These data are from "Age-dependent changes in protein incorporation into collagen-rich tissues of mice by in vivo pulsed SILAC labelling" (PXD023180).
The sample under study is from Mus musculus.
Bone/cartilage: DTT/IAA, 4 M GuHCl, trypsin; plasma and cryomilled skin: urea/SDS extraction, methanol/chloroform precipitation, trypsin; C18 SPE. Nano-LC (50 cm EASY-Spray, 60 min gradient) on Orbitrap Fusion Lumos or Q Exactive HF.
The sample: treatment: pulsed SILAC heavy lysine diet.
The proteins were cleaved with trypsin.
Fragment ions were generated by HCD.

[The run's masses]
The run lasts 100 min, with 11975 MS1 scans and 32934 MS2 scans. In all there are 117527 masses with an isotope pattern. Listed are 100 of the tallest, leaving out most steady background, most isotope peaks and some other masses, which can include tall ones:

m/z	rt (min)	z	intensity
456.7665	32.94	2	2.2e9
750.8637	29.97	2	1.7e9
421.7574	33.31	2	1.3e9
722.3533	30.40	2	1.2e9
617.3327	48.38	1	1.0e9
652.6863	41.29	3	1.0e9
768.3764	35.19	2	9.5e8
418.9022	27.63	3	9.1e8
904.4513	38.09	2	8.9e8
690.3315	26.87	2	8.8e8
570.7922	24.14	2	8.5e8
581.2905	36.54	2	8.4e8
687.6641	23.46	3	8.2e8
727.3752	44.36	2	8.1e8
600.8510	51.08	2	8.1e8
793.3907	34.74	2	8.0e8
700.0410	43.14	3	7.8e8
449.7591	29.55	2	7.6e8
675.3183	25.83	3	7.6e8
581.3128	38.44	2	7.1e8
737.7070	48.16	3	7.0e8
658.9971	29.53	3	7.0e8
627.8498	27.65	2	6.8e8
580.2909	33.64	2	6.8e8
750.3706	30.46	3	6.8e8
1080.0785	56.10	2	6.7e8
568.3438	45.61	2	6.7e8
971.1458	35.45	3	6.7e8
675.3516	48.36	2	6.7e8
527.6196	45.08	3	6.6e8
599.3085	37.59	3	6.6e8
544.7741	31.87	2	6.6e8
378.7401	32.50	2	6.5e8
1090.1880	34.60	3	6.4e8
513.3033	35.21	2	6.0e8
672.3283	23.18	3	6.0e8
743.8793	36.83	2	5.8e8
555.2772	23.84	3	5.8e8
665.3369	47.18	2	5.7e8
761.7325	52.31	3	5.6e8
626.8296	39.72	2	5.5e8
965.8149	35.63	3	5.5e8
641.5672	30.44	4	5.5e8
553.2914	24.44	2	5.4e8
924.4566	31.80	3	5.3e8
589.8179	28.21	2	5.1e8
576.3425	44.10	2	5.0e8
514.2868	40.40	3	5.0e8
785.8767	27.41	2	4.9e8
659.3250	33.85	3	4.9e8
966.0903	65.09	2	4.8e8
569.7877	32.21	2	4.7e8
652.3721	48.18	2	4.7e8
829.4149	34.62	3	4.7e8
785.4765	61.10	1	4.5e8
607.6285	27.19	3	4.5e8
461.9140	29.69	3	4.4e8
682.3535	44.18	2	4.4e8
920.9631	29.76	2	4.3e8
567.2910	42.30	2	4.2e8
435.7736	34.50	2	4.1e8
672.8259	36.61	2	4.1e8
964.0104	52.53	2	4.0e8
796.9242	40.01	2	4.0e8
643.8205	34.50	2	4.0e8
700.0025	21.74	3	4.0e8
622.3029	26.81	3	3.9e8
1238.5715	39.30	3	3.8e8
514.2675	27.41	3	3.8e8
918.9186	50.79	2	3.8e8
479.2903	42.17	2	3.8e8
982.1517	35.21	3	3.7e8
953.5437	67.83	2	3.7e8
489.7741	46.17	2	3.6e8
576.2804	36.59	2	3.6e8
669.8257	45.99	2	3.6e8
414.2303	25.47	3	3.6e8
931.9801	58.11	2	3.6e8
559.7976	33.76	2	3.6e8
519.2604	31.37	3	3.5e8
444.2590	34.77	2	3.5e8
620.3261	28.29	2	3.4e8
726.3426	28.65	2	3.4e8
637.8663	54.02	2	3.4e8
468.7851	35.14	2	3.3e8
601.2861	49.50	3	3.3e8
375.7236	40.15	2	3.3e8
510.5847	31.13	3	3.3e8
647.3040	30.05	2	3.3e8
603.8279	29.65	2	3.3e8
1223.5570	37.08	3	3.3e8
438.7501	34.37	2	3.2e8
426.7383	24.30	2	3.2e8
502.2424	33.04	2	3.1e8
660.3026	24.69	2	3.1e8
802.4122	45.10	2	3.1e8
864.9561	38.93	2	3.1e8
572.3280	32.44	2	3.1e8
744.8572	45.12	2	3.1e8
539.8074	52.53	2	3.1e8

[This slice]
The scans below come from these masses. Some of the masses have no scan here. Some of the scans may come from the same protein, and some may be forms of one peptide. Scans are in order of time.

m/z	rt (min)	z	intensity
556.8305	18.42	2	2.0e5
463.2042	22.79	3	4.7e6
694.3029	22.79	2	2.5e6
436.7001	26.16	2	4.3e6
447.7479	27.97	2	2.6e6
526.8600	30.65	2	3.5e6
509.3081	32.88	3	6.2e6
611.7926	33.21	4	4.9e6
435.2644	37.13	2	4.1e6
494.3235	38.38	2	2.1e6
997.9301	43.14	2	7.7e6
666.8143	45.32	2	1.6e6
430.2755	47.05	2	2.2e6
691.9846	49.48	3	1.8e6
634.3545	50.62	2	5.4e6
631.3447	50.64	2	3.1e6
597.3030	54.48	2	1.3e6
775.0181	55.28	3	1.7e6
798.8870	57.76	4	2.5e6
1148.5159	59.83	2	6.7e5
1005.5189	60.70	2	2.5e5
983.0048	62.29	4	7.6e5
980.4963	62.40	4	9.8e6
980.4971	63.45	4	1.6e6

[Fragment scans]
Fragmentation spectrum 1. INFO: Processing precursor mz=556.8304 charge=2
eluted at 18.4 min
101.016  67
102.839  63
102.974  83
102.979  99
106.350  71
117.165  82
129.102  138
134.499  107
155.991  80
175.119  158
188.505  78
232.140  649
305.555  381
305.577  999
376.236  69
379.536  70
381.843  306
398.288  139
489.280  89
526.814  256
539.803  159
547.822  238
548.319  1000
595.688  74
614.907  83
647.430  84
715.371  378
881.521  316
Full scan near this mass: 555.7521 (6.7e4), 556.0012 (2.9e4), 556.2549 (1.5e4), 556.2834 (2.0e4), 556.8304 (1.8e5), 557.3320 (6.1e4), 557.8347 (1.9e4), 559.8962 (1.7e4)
Match: KLRPEKEGR [0.98]
Source protein: Extracellular matrix protein 2 (Ecm2, Q5FW85)
Peak assignments:
175.12 y1
232.14 y2
398.29 b3
489.28 y4
547.82 prec-18(2+)
548.32 prec-17(2+)
715.37 y6
881.52 b7

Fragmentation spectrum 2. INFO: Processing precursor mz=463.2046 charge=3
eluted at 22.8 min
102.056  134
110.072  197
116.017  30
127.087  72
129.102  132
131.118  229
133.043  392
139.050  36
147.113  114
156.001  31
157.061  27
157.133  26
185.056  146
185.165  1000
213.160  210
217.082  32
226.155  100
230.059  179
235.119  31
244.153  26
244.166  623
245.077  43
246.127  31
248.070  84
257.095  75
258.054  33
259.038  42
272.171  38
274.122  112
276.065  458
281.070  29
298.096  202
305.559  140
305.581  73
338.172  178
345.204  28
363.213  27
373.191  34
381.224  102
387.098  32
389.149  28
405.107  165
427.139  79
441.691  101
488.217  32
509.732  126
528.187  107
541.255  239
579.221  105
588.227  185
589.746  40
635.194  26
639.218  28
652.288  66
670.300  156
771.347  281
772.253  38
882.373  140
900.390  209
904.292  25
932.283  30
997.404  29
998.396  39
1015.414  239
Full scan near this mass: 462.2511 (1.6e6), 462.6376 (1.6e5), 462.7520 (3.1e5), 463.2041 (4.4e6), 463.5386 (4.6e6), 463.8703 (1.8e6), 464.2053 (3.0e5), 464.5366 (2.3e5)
Match: VLC(cam)DETEC(cam)HPK [0.99]
Source protein: Extracellular matrix protein 2 (Ecm2, Q5FW85)
Peak assignments:
102.06 immonium E
110.07 immonium H
129.10 y1-18
133.04 immonium C(cam)
147.11 y1
185.17 a2
213.16 b2
217.08 internal DE-28
226.16 y2-18
235.12 internal HP
244.17 y2
245.08 internal DE
246.13 internal LC(cam)-28
248.07 internal C(cam)D-28
274.12 internal LC(cam)
276.07 internal C(cam)D
298.10 internal C(cam)H
363.21 y3-18
373.19 b3
381.22 y3
387.10 internal C(cam)DE-18
389.15 internal LC(cam)D
405.11 internal C(cam)DE
427.14 internal EC(cam)H
441.69 y7-18(2+)
488.22 b4
528.19 internal TEC(cam)H
541.26 y4
579.22 y9-18(2+)
588.23 y9(2+)
652.29 y5-18
670.30 y5
771.35 y6
882.37 y7-18
900.39 y7
997.40 y8-18
998.40 y8-17
1015.41 y8

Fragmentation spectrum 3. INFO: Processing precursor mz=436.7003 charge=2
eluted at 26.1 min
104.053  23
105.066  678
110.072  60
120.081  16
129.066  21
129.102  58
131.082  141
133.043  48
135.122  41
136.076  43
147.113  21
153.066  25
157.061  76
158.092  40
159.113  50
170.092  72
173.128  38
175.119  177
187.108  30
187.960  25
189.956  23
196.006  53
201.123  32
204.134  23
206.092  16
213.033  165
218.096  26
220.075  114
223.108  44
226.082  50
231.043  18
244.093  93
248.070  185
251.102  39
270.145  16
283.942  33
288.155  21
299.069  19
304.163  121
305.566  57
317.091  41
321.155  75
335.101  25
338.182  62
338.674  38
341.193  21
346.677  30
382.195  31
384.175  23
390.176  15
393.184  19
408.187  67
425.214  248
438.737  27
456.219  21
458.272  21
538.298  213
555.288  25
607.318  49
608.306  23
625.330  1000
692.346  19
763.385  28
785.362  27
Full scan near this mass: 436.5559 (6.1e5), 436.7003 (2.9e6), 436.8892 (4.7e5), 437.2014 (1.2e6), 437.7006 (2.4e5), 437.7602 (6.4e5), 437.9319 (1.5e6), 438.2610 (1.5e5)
Match: SC(cam)SLSYR [0.99]
Source protein: Extracellular matrix protein 2 (Ecm2, Q5FW85)
Peak assignments:
133.04 immonium C(cam)
136.08 immonium Y
158.09 y1-17
173.13 internal SL-28
175.12 y1
201.12 internal SL
220.08 a2
223.11 internal SY-28
248.07 b2
251.10 internal SY
270.15 internal SLS-18
288.16 internal SLS
304.16 y5-18(2+)
317.09 b3-18
321.16 y2-17
335.10 b3
338.18 y2
384.18 y6-18(2+)
393.18 y6(2+)
408.19 y3-17
425.21 y3
538.30 y4
607.32 y5-18
608.31 y5-17
625.33 y5
785.36 y6

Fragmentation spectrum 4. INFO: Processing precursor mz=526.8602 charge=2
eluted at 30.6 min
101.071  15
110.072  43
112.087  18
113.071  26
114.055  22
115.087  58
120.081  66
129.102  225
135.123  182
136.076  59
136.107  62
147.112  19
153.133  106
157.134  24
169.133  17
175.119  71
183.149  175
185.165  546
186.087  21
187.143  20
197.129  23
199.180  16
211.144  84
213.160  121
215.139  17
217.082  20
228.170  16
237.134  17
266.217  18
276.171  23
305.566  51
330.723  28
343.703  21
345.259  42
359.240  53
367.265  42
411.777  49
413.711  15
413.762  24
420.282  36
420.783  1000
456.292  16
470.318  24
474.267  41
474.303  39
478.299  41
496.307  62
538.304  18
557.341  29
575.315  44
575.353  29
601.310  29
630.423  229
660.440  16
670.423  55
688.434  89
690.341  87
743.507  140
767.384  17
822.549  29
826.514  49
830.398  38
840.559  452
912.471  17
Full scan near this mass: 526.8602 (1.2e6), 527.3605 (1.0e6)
Match: LVPLK(+6)ETIK(+6) [0.99]
Source protein: ATP synthase F(1) complex catalytic subunit beta, mitochondrial (Atp5f1b, P56480)
Peak assignments:
135.12 y1-18
136.11 y1-17
153.13 y1
169.13 internal VP-28
183.15 internal PL-28
185.17 a2
187.14 internal TI-28
197.13 internal VP
211.14 internal PL
213.16 b2
215.14 internal TI
266.22 y2
345.26 internal PLK(+6)
367.27 y3
411.78 y7-18(2+)
420.78 y7(2+)
470.32 y8(2+)
474.30 internal PLK(+6)E
478.30 y4-18
496.31 y4
575.35 internal PLK(+6)ET
630.42 y5
688.43 internal PLK(+6)ETI
743.51 y6
822.55 y7-18
840.56 y7

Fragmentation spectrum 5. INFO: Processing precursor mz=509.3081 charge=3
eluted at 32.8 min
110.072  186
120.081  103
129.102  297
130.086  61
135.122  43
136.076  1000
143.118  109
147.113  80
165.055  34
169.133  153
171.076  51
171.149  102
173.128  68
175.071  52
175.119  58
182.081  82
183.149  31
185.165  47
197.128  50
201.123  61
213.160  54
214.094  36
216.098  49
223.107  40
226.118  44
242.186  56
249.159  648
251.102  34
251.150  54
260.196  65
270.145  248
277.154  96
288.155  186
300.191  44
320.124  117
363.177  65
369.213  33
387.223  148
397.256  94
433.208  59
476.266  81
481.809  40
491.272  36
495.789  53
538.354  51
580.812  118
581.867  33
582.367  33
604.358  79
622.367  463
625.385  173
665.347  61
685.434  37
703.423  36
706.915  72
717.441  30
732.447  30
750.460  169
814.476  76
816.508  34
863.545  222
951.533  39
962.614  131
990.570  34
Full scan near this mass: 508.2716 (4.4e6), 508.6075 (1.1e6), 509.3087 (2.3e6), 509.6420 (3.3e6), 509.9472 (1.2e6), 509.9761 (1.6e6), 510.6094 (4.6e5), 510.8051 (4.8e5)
Match: LYSSIVLKPQHIK [0.99]
Source protein: Extracellular matrix protein 2 (Ecm2, Q5FW85)
Peak assignments:
110.07 immonium H
129.10 y1-18
130.09 y1-17
136.08 immonium Y
147.11 y1
173.13 internal SI-28
175.07 internal SS
185.17 internal IV-28
201.12 internal SI
213.16 internal IV
223.11 internal YS-28
226.12 internal PQ
242.19 y2-18
249.16 a2
251.10 internal YS
251.15 internal HI
260.20 y2
270.15 internal SSI-18
277.15 b2
288.16 internal SSI
300.19 internal SIV
363.18 internal PQH
387.22 internal SSIV
397.26 y3
433.21 b4-18
481.81 y8(2+)
491.27 internal KPQH
538.35 y9(2+)
581.87 y10(2+)
582.37 y10(2+) M+1
622.37 y5
625.39 y11(2+)
706.92 y12(2+)
750.46 y6
863.55 y7
962.61 y8

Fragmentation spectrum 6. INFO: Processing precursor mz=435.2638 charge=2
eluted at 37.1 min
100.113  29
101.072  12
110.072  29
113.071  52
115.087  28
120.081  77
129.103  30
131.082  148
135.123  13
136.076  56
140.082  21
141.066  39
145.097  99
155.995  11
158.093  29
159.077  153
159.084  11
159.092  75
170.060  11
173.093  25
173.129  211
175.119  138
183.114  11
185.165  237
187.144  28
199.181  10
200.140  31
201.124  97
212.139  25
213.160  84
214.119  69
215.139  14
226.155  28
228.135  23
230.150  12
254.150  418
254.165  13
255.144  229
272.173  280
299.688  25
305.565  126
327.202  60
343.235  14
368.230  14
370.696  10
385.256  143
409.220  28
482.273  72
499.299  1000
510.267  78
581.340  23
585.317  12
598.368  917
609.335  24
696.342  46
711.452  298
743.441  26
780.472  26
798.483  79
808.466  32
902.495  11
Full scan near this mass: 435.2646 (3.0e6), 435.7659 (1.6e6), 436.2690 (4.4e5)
Match: ASLVNIPR [0.99]
Source protein: Secreted frizzled-related protein 3 (Frzb, P97401)
Peak assignments:
131.08 a2
141.07 b2-18
158.09 y1-17
159.08 b2
173.13 internal SL-28
175.12 y1
183.11 internal SL-18
185.17 internal LV-28
200.14 internal NI-28
201.12 internal SL
213.16 internal LV
214.12 internal VN
228.14 internal NI
254.15 b3-18
255.14 y2-17
272.17 y2
299.69 y5(2+)
327.20 internal LVN
368.23 y3-17
385.26 y3
482.27 y4-17
499.30 y4
711.45 y6
780.47 y7-18
798.48 y7

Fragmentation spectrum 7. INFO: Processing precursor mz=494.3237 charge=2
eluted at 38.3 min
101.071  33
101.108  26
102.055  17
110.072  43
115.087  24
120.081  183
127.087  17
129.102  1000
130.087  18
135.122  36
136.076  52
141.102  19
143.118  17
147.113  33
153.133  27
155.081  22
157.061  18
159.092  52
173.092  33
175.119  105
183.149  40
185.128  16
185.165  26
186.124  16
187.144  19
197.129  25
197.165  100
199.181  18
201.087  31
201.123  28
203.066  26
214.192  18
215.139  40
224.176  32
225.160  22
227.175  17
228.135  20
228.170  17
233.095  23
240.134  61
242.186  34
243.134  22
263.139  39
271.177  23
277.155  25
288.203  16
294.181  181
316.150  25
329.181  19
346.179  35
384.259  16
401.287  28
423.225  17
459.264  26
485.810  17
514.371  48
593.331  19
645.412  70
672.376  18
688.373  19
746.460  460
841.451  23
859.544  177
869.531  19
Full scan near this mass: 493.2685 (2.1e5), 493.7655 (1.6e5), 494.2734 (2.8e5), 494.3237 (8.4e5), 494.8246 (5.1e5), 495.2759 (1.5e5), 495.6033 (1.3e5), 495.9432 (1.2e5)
Match: KITMIILR [0.99]
Source protein: Extracellular matrix protein 2 (Ecm2, Q5FW85)
Peak assignments:
101.11 a1
175.12 y1
214.19 a2
224.18 b2-18
225.16 b2-17
242.19 b2
271.18 y2-17
288.20 y2
294.18 b5(2+)
346.18 internal ITM
384.26 y3-17
401.29 y3
459.26 internal ITMI
485.81 prec-17(2+)
514.37 y4
645.41 y5
746.46 y6
859.54 y7

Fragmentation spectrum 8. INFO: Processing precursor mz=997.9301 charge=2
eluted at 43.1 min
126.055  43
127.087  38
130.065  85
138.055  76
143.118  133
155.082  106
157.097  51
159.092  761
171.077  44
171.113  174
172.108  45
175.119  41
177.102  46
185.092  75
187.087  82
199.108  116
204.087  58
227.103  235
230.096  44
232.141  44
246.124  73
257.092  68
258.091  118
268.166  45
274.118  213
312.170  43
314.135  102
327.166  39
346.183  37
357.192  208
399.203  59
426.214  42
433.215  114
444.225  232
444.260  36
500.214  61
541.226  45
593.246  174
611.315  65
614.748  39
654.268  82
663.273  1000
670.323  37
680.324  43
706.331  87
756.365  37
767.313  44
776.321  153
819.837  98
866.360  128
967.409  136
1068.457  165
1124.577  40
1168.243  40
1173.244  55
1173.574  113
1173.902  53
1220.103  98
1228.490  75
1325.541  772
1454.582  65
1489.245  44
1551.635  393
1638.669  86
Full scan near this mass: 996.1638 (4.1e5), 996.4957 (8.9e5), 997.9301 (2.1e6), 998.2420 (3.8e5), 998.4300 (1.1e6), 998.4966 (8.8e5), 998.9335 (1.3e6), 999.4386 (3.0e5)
Match: AVWSPEPC(cam)TTC(cam)LC(cam)SNGR [0.99]
Source protein: Extracellular matrix protein 2 (Ecm2, Q5FW85)
Peak assignments:
143.12 a2
157.10 internal SP-28
159.09 immonium W
171.11 b2
175.12 y1
185.09 internal SP
199.11 internal PE-28
227.10 internal PE
230.10 internal PC(cam)-28
232.14 y2
246.12 internal WS-28
258.09 internal PC(cam)
274.12 internal WS
314.14 internal SPE
346.18 y3
357.19 b3
426.21 b4-18
433.22 y4
444.23 b4
500.21 internal WSPE
593.25 y5
614.75 y10(2+)
654.27 y11-18(2+)
663.27 y11(2+)
670.32 b6
706.33 y6
767.31 y13-18(2+)
776.32 y13(2+)
819.84 y14(2+)
866.36 y7
967.41 y8
1068.46 y9
1228.49 y10
1325.54 y11
1454.58 y12
1551.64 y13
1638.67 y14

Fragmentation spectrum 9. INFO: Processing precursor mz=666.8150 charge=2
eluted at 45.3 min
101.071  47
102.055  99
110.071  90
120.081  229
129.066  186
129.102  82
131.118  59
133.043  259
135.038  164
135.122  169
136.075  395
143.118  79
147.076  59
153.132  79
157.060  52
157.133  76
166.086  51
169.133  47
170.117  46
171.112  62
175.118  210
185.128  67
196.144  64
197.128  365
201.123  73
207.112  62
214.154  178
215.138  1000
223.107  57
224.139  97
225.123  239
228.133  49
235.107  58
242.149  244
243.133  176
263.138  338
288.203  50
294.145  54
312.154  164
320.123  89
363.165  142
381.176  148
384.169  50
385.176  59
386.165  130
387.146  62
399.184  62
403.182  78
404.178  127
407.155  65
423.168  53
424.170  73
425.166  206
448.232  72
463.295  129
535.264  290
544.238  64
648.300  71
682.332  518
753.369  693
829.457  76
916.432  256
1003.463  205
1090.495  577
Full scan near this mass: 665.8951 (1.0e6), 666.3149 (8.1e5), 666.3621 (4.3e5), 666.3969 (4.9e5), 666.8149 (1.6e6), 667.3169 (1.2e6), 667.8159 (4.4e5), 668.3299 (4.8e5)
Match: EISSYAFSC(cam)IR [0.99]
Source protein: Extracellular matrix protein 2 (Ecm2, Q5FW85)
Peak assignments:
102.06 a1
120.08 immonium F
133.04 immonium C(cam)
136.08 immonium Y
175.12 y1
201.12 internal IS
207.11 internal YA-28
215.14 a2
225.12 b2-18
235.11 internal YA
243.13 b2
288.20 y2
312.15 b3-18
399.18 b4-18
448.23 y3
535.26 y4
682.33 y5
753.37 y6
916.43 y7
1003.46 y8
1090.50 y9

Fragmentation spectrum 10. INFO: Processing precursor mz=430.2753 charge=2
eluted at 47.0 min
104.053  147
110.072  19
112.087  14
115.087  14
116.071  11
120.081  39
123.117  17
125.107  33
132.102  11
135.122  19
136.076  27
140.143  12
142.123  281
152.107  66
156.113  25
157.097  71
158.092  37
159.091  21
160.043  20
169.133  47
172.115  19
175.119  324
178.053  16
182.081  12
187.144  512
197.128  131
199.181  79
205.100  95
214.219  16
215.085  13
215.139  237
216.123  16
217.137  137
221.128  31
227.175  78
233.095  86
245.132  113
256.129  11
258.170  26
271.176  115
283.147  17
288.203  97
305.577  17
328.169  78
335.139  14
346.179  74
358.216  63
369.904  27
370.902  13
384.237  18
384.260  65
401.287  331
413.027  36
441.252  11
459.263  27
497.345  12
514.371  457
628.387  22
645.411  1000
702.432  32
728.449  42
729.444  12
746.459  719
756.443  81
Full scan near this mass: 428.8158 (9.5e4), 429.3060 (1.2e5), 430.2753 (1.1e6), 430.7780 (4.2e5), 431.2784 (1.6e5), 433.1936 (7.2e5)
Against scan 7, this peptide measures about 128.10 Da lighter. The peaks in common include that scan's y1, y2, y3, y4, y5 and y6.
Match: ITMIILR [0.99]
Source protein: Extracellular matrix protein 2 (Ecm2, Q5FW85)
Peak assignments:
104.05 immonium M
112.09 immonium R-17
158.09 y1-17
175.12 y1
187.14 a2
197.13 b2-18
199.18 internal II-28
205.10 internal TM-28
215.09 internal TM-18
215.14 b2
217.14 internal MI-28
227.18 internal II
233.10 internal TM
245.13 internal MI
271.18 y2-17
288.20 y2
328.17 b3-18
346.18 b3
358.22 internal MII
384.26 y3-17
401.29 y3
441.25 b4-18
459.26 b4
497.35 y4-17
514.37 y4
628.39 y5-17
645.41 y5
728.45 y6-18
746.46 y6

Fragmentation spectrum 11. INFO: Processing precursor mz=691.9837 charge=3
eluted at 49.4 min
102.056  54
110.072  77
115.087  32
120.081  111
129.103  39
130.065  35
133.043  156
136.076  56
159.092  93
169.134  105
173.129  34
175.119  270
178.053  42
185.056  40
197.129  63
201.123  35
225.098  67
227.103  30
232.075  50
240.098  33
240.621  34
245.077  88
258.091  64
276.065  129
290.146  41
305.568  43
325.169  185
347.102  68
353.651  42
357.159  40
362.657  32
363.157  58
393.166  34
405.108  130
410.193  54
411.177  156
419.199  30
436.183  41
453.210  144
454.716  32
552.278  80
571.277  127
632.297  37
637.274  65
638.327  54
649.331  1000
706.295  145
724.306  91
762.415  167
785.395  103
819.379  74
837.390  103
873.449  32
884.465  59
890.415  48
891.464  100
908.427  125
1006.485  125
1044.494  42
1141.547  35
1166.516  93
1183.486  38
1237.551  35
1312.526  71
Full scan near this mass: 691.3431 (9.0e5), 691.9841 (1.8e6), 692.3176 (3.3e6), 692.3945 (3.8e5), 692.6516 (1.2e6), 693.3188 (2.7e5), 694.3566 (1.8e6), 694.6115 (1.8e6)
Match: HSWPESLAC(cam)DELPVYDR [0.99]
Source protein: Secreted frizzled-related protein 3 (Frzb, P97401) (or a close relative)
Peak assignments:
102.06 immonium E
110.07 immonium H
133.04 immonium C(cam)
136.08 immonium Y
159.09 immonium W
169.13 internal PV-28
173.13 internal SL-28
175.12 y1
197.13 internal PV
201.12 internal SL
225.10 b2
227.10 internal PE
232.08 internal AC(cam)
245.08 internal DE
276.07 internal C(cam)D
290.15 y2
325.17 y5(2+)
347.10 internal AC(cam)D
353.65 b6-18(2+)
362.66 b6(2+)
393.17 b3-18
405.11 internal C(cam)DE
410.19 b7-18(2+)
411.18 b3
419.20 b7(2+)
436.18 y3-17
453.21 y3
454.72 b8(2+)
552.28 y4
637.27 b5
649.33 y5
706.30 b6-18
724.31 b6
762.42 y6
819.38 b7-18
837.39 b7
873.45 y7-18
890.42 b8-18
891.46 y7
908.43 b8
1006.49 y8
1166.52 y9
1183.49 b10
1237.55 y10
1312.53 b11

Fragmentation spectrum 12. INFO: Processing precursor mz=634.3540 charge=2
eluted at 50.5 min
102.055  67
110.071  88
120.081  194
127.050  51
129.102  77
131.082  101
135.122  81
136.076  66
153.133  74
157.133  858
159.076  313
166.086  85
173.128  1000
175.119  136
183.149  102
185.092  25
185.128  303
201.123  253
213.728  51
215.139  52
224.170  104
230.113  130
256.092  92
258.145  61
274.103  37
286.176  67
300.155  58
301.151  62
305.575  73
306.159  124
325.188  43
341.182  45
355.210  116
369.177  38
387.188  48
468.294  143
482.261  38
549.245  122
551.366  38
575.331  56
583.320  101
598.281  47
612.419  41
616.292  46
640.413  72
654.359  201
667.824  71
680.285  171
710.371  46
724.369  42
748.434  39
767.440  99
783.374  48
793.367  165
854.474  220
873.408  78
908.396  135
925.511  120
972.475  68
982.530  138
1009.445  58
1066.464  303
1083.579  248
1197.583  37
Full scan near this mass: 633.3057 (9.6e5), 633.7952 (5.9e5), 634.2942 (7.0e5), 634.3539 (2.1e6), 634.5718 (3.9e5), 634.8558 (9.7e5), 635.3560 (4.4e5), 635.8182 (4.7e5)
Match: AITGASLADIMAK(+6) [0.99]
Source protein: Large ribosomal subunit protein eL24 (Rpl24, Q8BP67)
Peak assignments:
135.12 y1-18
153.13 y1
157.13 a2
185.13 b2
224.17 y2
230.11 internal TGA
286.18 b3
300.16 internal LAD
325.19 b4-18
355.21 y3
387.19 internal SLAD
468.29 y4
583.32 y5
654.36 y6
767.44 y7
854.47 y8
925.51 y9
982.53 y10
1083.58 y11

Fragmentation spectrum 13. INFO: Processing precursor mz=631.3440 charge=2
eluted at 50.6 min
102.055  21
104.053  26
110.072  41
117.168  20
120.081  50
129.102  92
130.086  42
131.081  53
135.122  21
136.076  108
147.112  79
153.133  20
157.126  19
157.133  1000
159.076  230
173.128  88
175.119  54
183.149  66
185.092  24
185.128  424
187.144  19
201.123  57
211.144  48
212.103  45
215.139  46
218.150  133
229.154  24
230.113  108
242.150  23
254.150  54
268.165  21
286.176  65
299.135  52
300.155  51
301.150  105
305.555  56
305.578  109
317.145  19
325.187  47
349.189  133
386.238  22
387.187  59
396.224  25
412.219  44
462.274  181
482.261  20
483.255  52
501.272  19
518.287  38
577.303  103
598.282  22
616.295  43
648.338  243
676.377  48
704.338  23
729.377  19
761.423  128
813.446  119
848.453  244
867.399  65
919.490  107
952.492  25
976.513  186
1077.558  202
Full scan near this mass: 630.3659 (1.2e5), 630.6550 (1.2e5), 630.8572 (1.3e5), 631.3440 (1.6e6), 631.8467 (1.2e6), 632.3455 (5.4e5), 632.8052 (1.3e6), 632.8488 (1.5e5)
Compared with scan 12, the neutral mass is about 6.02 Da lighter. Recurring here: that scan's b2 and b3. Shifted by that mass: that scan's y1 to 147.11, y2 to 218.15, y3 to 349.19, y4 to 462.27, y5 to 577.30.
Match: AITGASLADIMAK [0.99]
Source protein: Large ribosomal subunit protein eL24 (Rpl24, Q8BP67)
Peak assignments:
104.05 immonium M
129.10 y1-18
130.09 y1-17
131.08 internal TG-28
147.11 y1
157.13 a2
159.08 internal TG
185.13 b2
187.14 internal IT-28
201.12 y2-17
212.10 internal TGA-18
215.14 internal IT
218.15 y2
230.11 internal TGA
268.17 b3-18
286.18 b3
300.16 internal LAD
317.15 internal TGAS
325.19 b4-18
349.19 y3
387.19 internal SLAD
396.22 b5-18
462.27 y4
483.26 b6-18
577.30 y5
648.34 y6
761.42 y7
848.45 y8
919.49 y9
976.51 y10
1077.56 y11

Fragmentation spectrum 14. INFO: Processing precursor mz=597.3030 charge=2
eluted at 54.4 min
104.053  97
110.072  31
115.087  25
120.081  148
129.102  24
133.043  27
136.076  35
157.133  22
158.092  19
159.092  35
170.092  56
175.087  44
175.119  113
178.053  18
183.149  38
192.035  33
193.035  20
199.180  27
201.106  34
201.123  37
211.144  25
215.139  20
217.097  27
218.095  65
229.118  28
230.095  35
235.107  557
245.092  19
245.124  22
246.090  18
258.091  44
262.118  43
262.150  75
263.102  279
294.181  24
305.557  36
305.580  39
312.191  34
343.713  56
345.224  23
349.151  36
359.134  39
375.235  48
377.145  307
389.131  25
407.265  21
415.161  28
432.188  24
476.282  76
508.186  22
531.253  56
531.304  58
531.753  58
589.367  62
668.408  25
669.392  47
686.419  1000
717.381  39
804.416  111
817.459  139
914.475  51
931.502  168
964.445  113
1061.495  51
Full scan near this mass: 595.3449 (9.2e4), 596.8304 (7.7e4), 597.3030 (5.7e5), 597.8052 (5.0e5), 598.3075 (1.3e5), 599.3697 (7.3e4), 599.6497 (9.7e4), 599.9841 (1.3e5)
Match: DFNMPLTISR [0.99]
Source protein: Isoform 2 of LIM domain-binding protein 3 (Ldb3, Q9JKS4-2) (or a close relative)
Peak assignments:
104.05 immonium M
120.08 immonium F
158.09 y1-17
175.12 y1
183.15 internal PL-28
201.12 internal IS
211.14 internal PL
215.14 internal LT
218.10 internal NM-28
235.11 a2
245.09 b2-18
245.12 y2-17
246.09 internal NM
262.12 internal FN
262.15 y2
263.10 b2
294.18 internal PLT-18
312.19 internal PLT
343.71 y6(2+)
349.15 a3
359.13 b3-18
375.24 y3
377.15 b3
476.28 y4
508.19 b4
589.37 y5
668.41 y6-18
669.39 y6-17
686.42 y6
817.46 y7
914.48 y8-17
931.50 y8

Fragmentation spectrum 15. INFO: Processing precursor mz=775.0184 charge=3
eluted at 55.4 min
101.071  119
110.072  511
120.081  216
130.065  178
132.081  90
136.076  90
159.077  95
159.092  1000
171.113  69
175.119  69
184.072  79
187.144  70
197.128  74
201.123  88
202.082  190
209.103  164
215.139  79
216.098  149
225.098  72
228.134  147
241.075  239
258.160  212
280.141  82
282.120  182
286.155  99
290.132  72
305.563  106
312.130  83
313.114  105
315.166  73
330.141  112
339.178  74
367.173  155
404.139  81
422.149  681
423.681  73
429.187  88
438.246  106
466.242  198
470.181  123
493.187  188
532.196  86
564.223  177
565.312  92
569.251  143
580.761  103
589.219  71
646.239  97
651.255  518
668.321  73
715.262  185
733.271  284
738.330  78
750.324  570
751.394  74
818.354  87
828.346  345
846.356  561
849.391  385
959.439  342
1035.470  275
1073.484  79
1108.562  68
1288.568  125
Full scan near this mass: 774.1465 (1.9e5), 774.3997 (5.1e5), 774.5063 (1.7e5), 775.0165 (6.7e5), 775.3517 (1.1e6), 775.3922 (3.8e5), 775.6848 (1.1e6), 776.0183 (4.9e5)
Match: unidentified

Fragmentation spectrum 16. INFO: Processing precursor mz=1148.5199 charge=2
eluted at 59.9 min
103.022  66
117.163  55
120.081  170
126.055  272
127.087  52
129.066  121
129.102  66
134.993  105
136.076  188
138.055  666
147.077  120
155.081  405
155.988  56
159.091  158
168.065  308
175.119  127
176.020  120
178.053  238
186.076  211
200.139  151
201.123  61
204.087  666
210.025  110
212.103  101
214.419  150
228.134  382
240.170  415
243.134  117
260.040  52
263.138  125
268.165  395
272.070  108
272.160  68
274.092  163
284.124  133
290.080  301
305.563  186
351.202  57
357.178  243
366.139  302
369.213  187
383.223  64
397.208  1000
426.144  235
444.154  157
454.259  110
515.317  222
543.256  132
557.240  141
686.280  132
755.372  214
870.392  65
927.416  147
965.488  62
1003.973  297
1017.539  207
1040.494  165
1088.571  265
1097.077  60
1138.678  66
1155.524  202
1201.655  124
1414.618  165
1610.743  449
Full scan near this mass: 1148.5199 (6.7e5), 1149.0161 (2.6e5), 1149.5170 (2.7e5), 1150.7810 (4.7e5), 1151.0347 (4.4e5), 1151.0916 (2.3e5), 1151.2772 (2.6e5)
Match: EC(cam)PGIEPVC(cam)VDLGDWDATEK(+6) [0.99]
Source protein: Carbonyl reductase [NADPH] 2 (Cbr2, P08074)
Peak assignments:
159.09 immonium W
268.17 internal PGI
272.07 b2-18
290.08 b2
383.22 y3
397.21 internal PGIE
426.14 b4-18
444.15 b4
454.26 y4
557.24 b5
686.28 b6
755.37 y6
870.39 y7
927.42 y8
1003.97 y18(2+)
1040.49 y9
1155.52 y10
1414.62 y12
1610.74 y14

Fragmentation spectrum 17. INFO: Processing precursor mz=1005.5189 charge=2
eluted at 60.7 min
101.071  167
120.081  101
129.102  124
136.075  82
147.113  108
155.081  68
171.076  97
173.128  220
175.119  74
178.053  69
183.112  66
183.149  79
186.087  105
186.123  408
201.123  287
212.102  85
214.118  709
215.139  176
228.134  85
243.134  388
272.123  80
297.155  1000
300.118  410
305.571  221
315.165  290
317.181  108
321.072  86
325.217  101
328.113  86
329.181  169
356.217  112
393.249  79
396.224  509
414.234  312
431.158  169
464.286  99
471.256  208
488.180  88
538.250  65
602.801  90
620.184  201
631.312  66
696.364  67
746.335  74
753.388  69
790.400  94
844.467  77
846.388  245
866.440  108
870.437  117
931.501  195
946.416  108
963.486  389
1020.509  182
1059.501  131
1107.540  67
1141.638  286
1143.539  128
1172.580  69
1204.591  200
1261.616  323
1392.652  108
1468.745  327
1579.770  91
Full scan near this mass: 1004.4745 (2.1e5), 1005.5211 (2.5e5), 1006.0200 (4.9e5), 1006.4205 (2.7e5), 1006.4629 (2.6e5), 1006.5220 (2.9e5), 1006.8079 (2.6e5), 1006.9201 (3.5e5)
Match: NVTVQPDDPISFMQLTAK(+6) [0.90]
Source protein: Coatomer subunit beta (Copb1, Q9JIF7)
Peak assignments:
101.07 immonium Q
120.08 immonium F
186.12 a2
214.12 b2
297.16 b3-18
315.17 b3
325.22 y3
328.11 internal PDD
329.18 internal TVQ
396.22 b4-18
414.23 b4
538.25 internal PDDPI
844.47 y7
931.50 y8
1141.64 y10
1468.75 y13
1579.77 y14-17

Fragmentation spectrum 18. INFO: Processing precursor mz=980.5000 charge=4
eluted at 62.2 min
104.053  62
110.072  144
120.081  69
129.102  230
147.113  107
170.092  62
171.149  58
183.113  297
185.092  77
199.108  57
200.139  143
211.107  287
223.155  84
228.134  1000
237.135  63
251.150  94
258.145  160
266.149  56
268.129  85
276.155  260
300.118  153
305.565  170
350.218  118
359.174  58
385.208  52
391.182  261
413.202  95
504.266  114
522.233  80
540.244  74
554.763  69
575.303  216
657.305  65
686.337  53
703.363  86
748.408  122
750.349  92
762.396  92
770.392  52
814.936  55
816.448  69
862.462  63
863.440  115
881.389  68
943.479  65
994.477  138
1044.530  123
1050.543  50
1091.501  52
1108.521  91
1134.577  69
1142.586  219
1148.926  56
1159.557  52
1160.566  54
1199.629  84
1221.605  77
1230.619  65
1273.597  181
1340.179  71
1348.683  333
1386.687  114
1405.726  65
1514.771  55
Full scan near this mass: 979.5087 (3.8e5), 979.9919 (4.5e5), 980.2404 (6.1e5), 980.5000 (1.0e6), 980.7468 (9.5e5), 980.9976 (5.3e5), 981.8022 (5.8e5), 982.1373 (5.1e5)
Match: LNMDGNNLVHIPSDLPSTLEELKINDNNLQAIDEK at M+2 [0.99]
Source protein: Extracellular matrix protein 2 (Ecm2, Q5FW85)
Peak assignments:
104.05 immonium M
110.07 immonium H
129.10 y1-18
147.11 y1
185.09 internal PS
200.14 a2
211.11 b2-17
223.16 internal HI-28
228.13 b2
237.14 internal VH
251.15 internal HI
258.15 y2-18
276.16 y2
300.12 internal PSD
350.22 internal LVH
359.17 b3
391.18 y3
413.20 internal IPSD
504.27 y4
554.76 b10(2+)
575.30 y5
657.31 internal PSTLEE
686.34 y6-17
703.36 y6
816.45 y7
943.48 y16(2+)
1044.53 y9
1050.54 y18(2+)
1091.50 b10-17
1108.52 b10
1142.59 y20(2+)
1159.56 y10
1160.57 y10 M+1
1221.61 b11
1230.62 y33(3+)
1273.60 y11
1340.18 y24-17(2+)
1348.68 y24(2+)
1386.69 y12
1514.77 y13

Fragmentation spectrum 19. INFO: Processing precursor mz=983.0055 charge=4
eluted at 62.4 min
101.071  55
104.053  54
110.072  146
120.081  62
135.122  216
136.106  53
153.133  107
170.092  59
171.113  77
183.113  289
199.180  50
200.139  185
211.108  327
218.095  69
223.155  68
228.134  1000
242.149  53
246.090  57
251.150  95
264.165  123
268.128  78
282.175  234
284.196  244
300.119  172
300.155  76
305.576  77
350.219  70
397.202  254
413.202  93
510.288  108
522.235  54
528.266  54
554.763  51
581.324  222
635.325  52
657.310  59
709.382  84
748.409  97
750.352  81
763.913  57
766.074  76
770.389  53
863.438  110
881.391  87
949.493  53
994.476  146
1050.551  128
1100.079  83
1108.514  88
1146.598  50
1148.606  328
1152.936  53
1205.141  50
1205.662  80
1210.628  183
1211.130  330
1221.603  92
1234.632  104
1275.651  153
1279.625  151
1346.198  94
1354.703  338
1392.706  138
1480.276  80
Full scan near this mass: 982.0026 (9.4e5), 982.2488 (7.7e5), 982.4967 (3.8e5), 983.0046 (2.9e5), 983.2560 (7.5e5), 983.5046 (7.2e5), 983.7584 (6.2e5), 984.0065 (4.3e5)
Match: LNMDGNNLVHIPSDLPSTLEELK(+6)INDNNLQAIDEK(+6) [0.99]
Source protein: Extracellular matrix protein 2 (Ecm2, Q5FW85)
Peak assignments:
101.07 immonium Q
104.05 immonium M
110.07 immonium H
135.12 y1-18
136.11 y1-17
153.13 y1
200.14 a2
211.11 b2-17
218.10 internal NM-28
223.16 internal HI-28
228.13 b2
242.15 internal LQ
246.09 internal NM
251.15 internal HI
264.17 y2-18
282.18 y2
300.12 internal PSD
300.16 internal AID
350.22 internal LVH
397.20 y3
413.20 internal IPSD
510.29 y4
528.27 internal PSTLE
554.76 b10(2+)
581.32 y5
657.31 internal PSTLEE
709.38 y6
763.91 y13(2+)
766.07 y20(3+)
949.49 y16(2+)
1050.55 y9
1100.08 y19(2+)
1108.51 b10
1148.61 y20(2+)
1205.14 y21(2+)
1221.60 b11
1234.63 y33(3+)
1279.63 y11
1346.20 y24-17(2+)
1354.70 y24(2+)
1392.71 y12

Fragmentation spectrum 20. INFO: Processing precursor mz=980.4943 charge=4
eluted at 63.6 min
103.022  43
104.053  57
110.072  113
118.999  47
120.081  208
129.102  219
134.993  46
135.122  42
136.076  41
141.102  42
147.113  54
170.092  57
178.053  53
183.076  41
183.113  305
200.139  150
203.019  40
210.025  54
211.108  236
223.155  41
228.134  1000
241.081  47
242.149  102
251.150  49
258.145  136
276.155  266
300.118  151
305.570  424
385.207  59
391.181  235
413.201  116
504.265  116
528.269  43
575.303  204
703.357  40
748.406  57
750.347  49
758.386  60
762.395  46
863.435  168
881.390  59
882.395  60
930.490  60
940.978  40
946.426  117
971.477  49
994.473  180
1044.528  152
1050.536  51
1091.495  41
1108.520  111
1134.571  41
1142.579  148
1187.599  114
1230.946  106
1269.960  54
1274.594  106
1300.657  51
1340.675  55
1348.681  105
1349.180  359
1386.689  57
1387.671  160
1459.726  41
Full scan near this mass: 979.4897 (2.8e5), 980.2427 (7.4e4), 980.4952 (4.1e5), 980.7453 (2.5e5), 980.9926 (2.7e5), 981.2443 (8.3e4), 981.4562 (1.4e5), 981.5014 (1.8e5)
Match: LNMDGNNLVHIPSDLPSTLEELKIN(deam)DNNLQAIDEK at M+1 [0.80]; else LNMDGNNLVHIPSDLPSTLEELKINDNNLQAIDEK at M+2 [0.05]; else another sequence or form [0.15]
A deamidated peptide is hard to tell from a heavier isotope of the unmodified one.
Source protein: Extracellular matrix protein 2 (Ecm2, Q5FW85)
Peak assignments, assuming the first:
104.05 immonium M
110.07 immonium H
129.10 y1-18
147.11 y1
200.14 a2
211.11 b2-17
223.16 internal HI-28
228.13 b2
242.15 internal LQ
251.15 internal HI
258.15 y2-18
276.16 y2
300.12 internal PSD
391.18 y3
413.20 internal IPSD
504.27 y4
528.27 internal PSTLE
575.30 y5
703.36 y6
758.39 y13(2+)
762.40 y20(3+)
930.49 y8
1044.53 y9
1091.50 b10-17
1108.52 b10
1134.57 y20-17(2+)
1230.95 y33(3+)
1274.59 y11
1300.66 y23(2+)
1340.68 y24-17(2+)
1349.18 y24(2+)
1387.67 y12

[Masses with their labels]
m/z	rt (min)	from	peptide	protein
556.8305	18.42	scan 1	KLRPEKEGR	Ecm2
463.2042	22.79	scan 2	VLC(cam)DETEC(cam)HPK	Ecm2
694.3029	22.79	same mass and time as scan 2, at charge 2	VLC(cam)DETEC(cam)HPK	Ecm2
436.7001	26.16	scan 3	SC(cam)SLSYR	Ecm2
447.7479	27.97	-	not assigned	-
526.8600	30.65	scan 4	LVPLK(+6)ETIK(+6)	Atp5f1b
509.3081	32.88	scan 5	LYSSIVLKPQHIK	Ecm2
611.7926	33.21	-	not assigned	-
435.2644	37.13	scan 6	ASLVNIPR	Frzb
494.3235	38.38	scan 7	KITMIILR	Ecm2
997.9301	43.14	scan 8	AVWSPEPC(cam)TTC(cam)LC(cam)SNGR	Ecm2
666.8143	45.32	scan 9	EISSYAFSC(cam)IR	Ecm2
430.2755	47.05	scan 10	ITMIILR	Ecm2
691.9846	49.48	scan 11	HSWPESLAC(cam)DELPVYDR	Frzb (or a close relative)
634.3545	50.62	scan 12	AITGASLADIMAK(+6)	Rpl24
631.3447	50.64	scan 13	AITGASLADIMAK	Rpl24
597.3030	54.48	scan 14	DFNMPLTISR	Ldb3 (or a close relative)
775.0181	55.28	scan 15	not assigned	-
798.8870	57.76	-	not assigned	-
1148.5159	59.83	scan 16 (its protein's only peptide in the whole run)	EC(cam)PGIEPVC(cam)VDLGDWDATEK(+6)	Cbr2 (rests on one peptide)
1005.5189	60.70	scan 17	NVTVQPDDPISFMQLTAK(+6)	Copb1
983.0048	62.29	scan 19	LNMDGNNLVHIPSDLPSTLEELK(+6)INDNNLQAIDEK(+6)	Ecm2
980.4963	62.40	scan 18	LNMDGNNLVHIPSDLPSTLEELKINDNNLQAIDEK at M+2	Ecm2
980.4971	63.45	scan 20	LNMDGNNLVHIPSDLPSTLEELKIN(deam)DNNLQAIDEK at M+1 (uncertain)	Ecm2

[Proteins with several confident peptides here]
- Scans 1, 2, 3, 5, 7, 8, 9, 10, 18, 19 and 20: 9 peptides of Extracellular matrix protein 2 (Ecm2, Q5FW85). These scans cover residues 109-136, 218-226, 290-296, 369-403, 481-488 and 647-670 of its 670 residues.
- Scans 6 and 11: 2 peptides of Secreted frizzled-related protein 3 (Frzb, P97401). These scans cover residues 128-144 and 225-232 of its 323 residues. 1 of the peptides could also come from a close relative.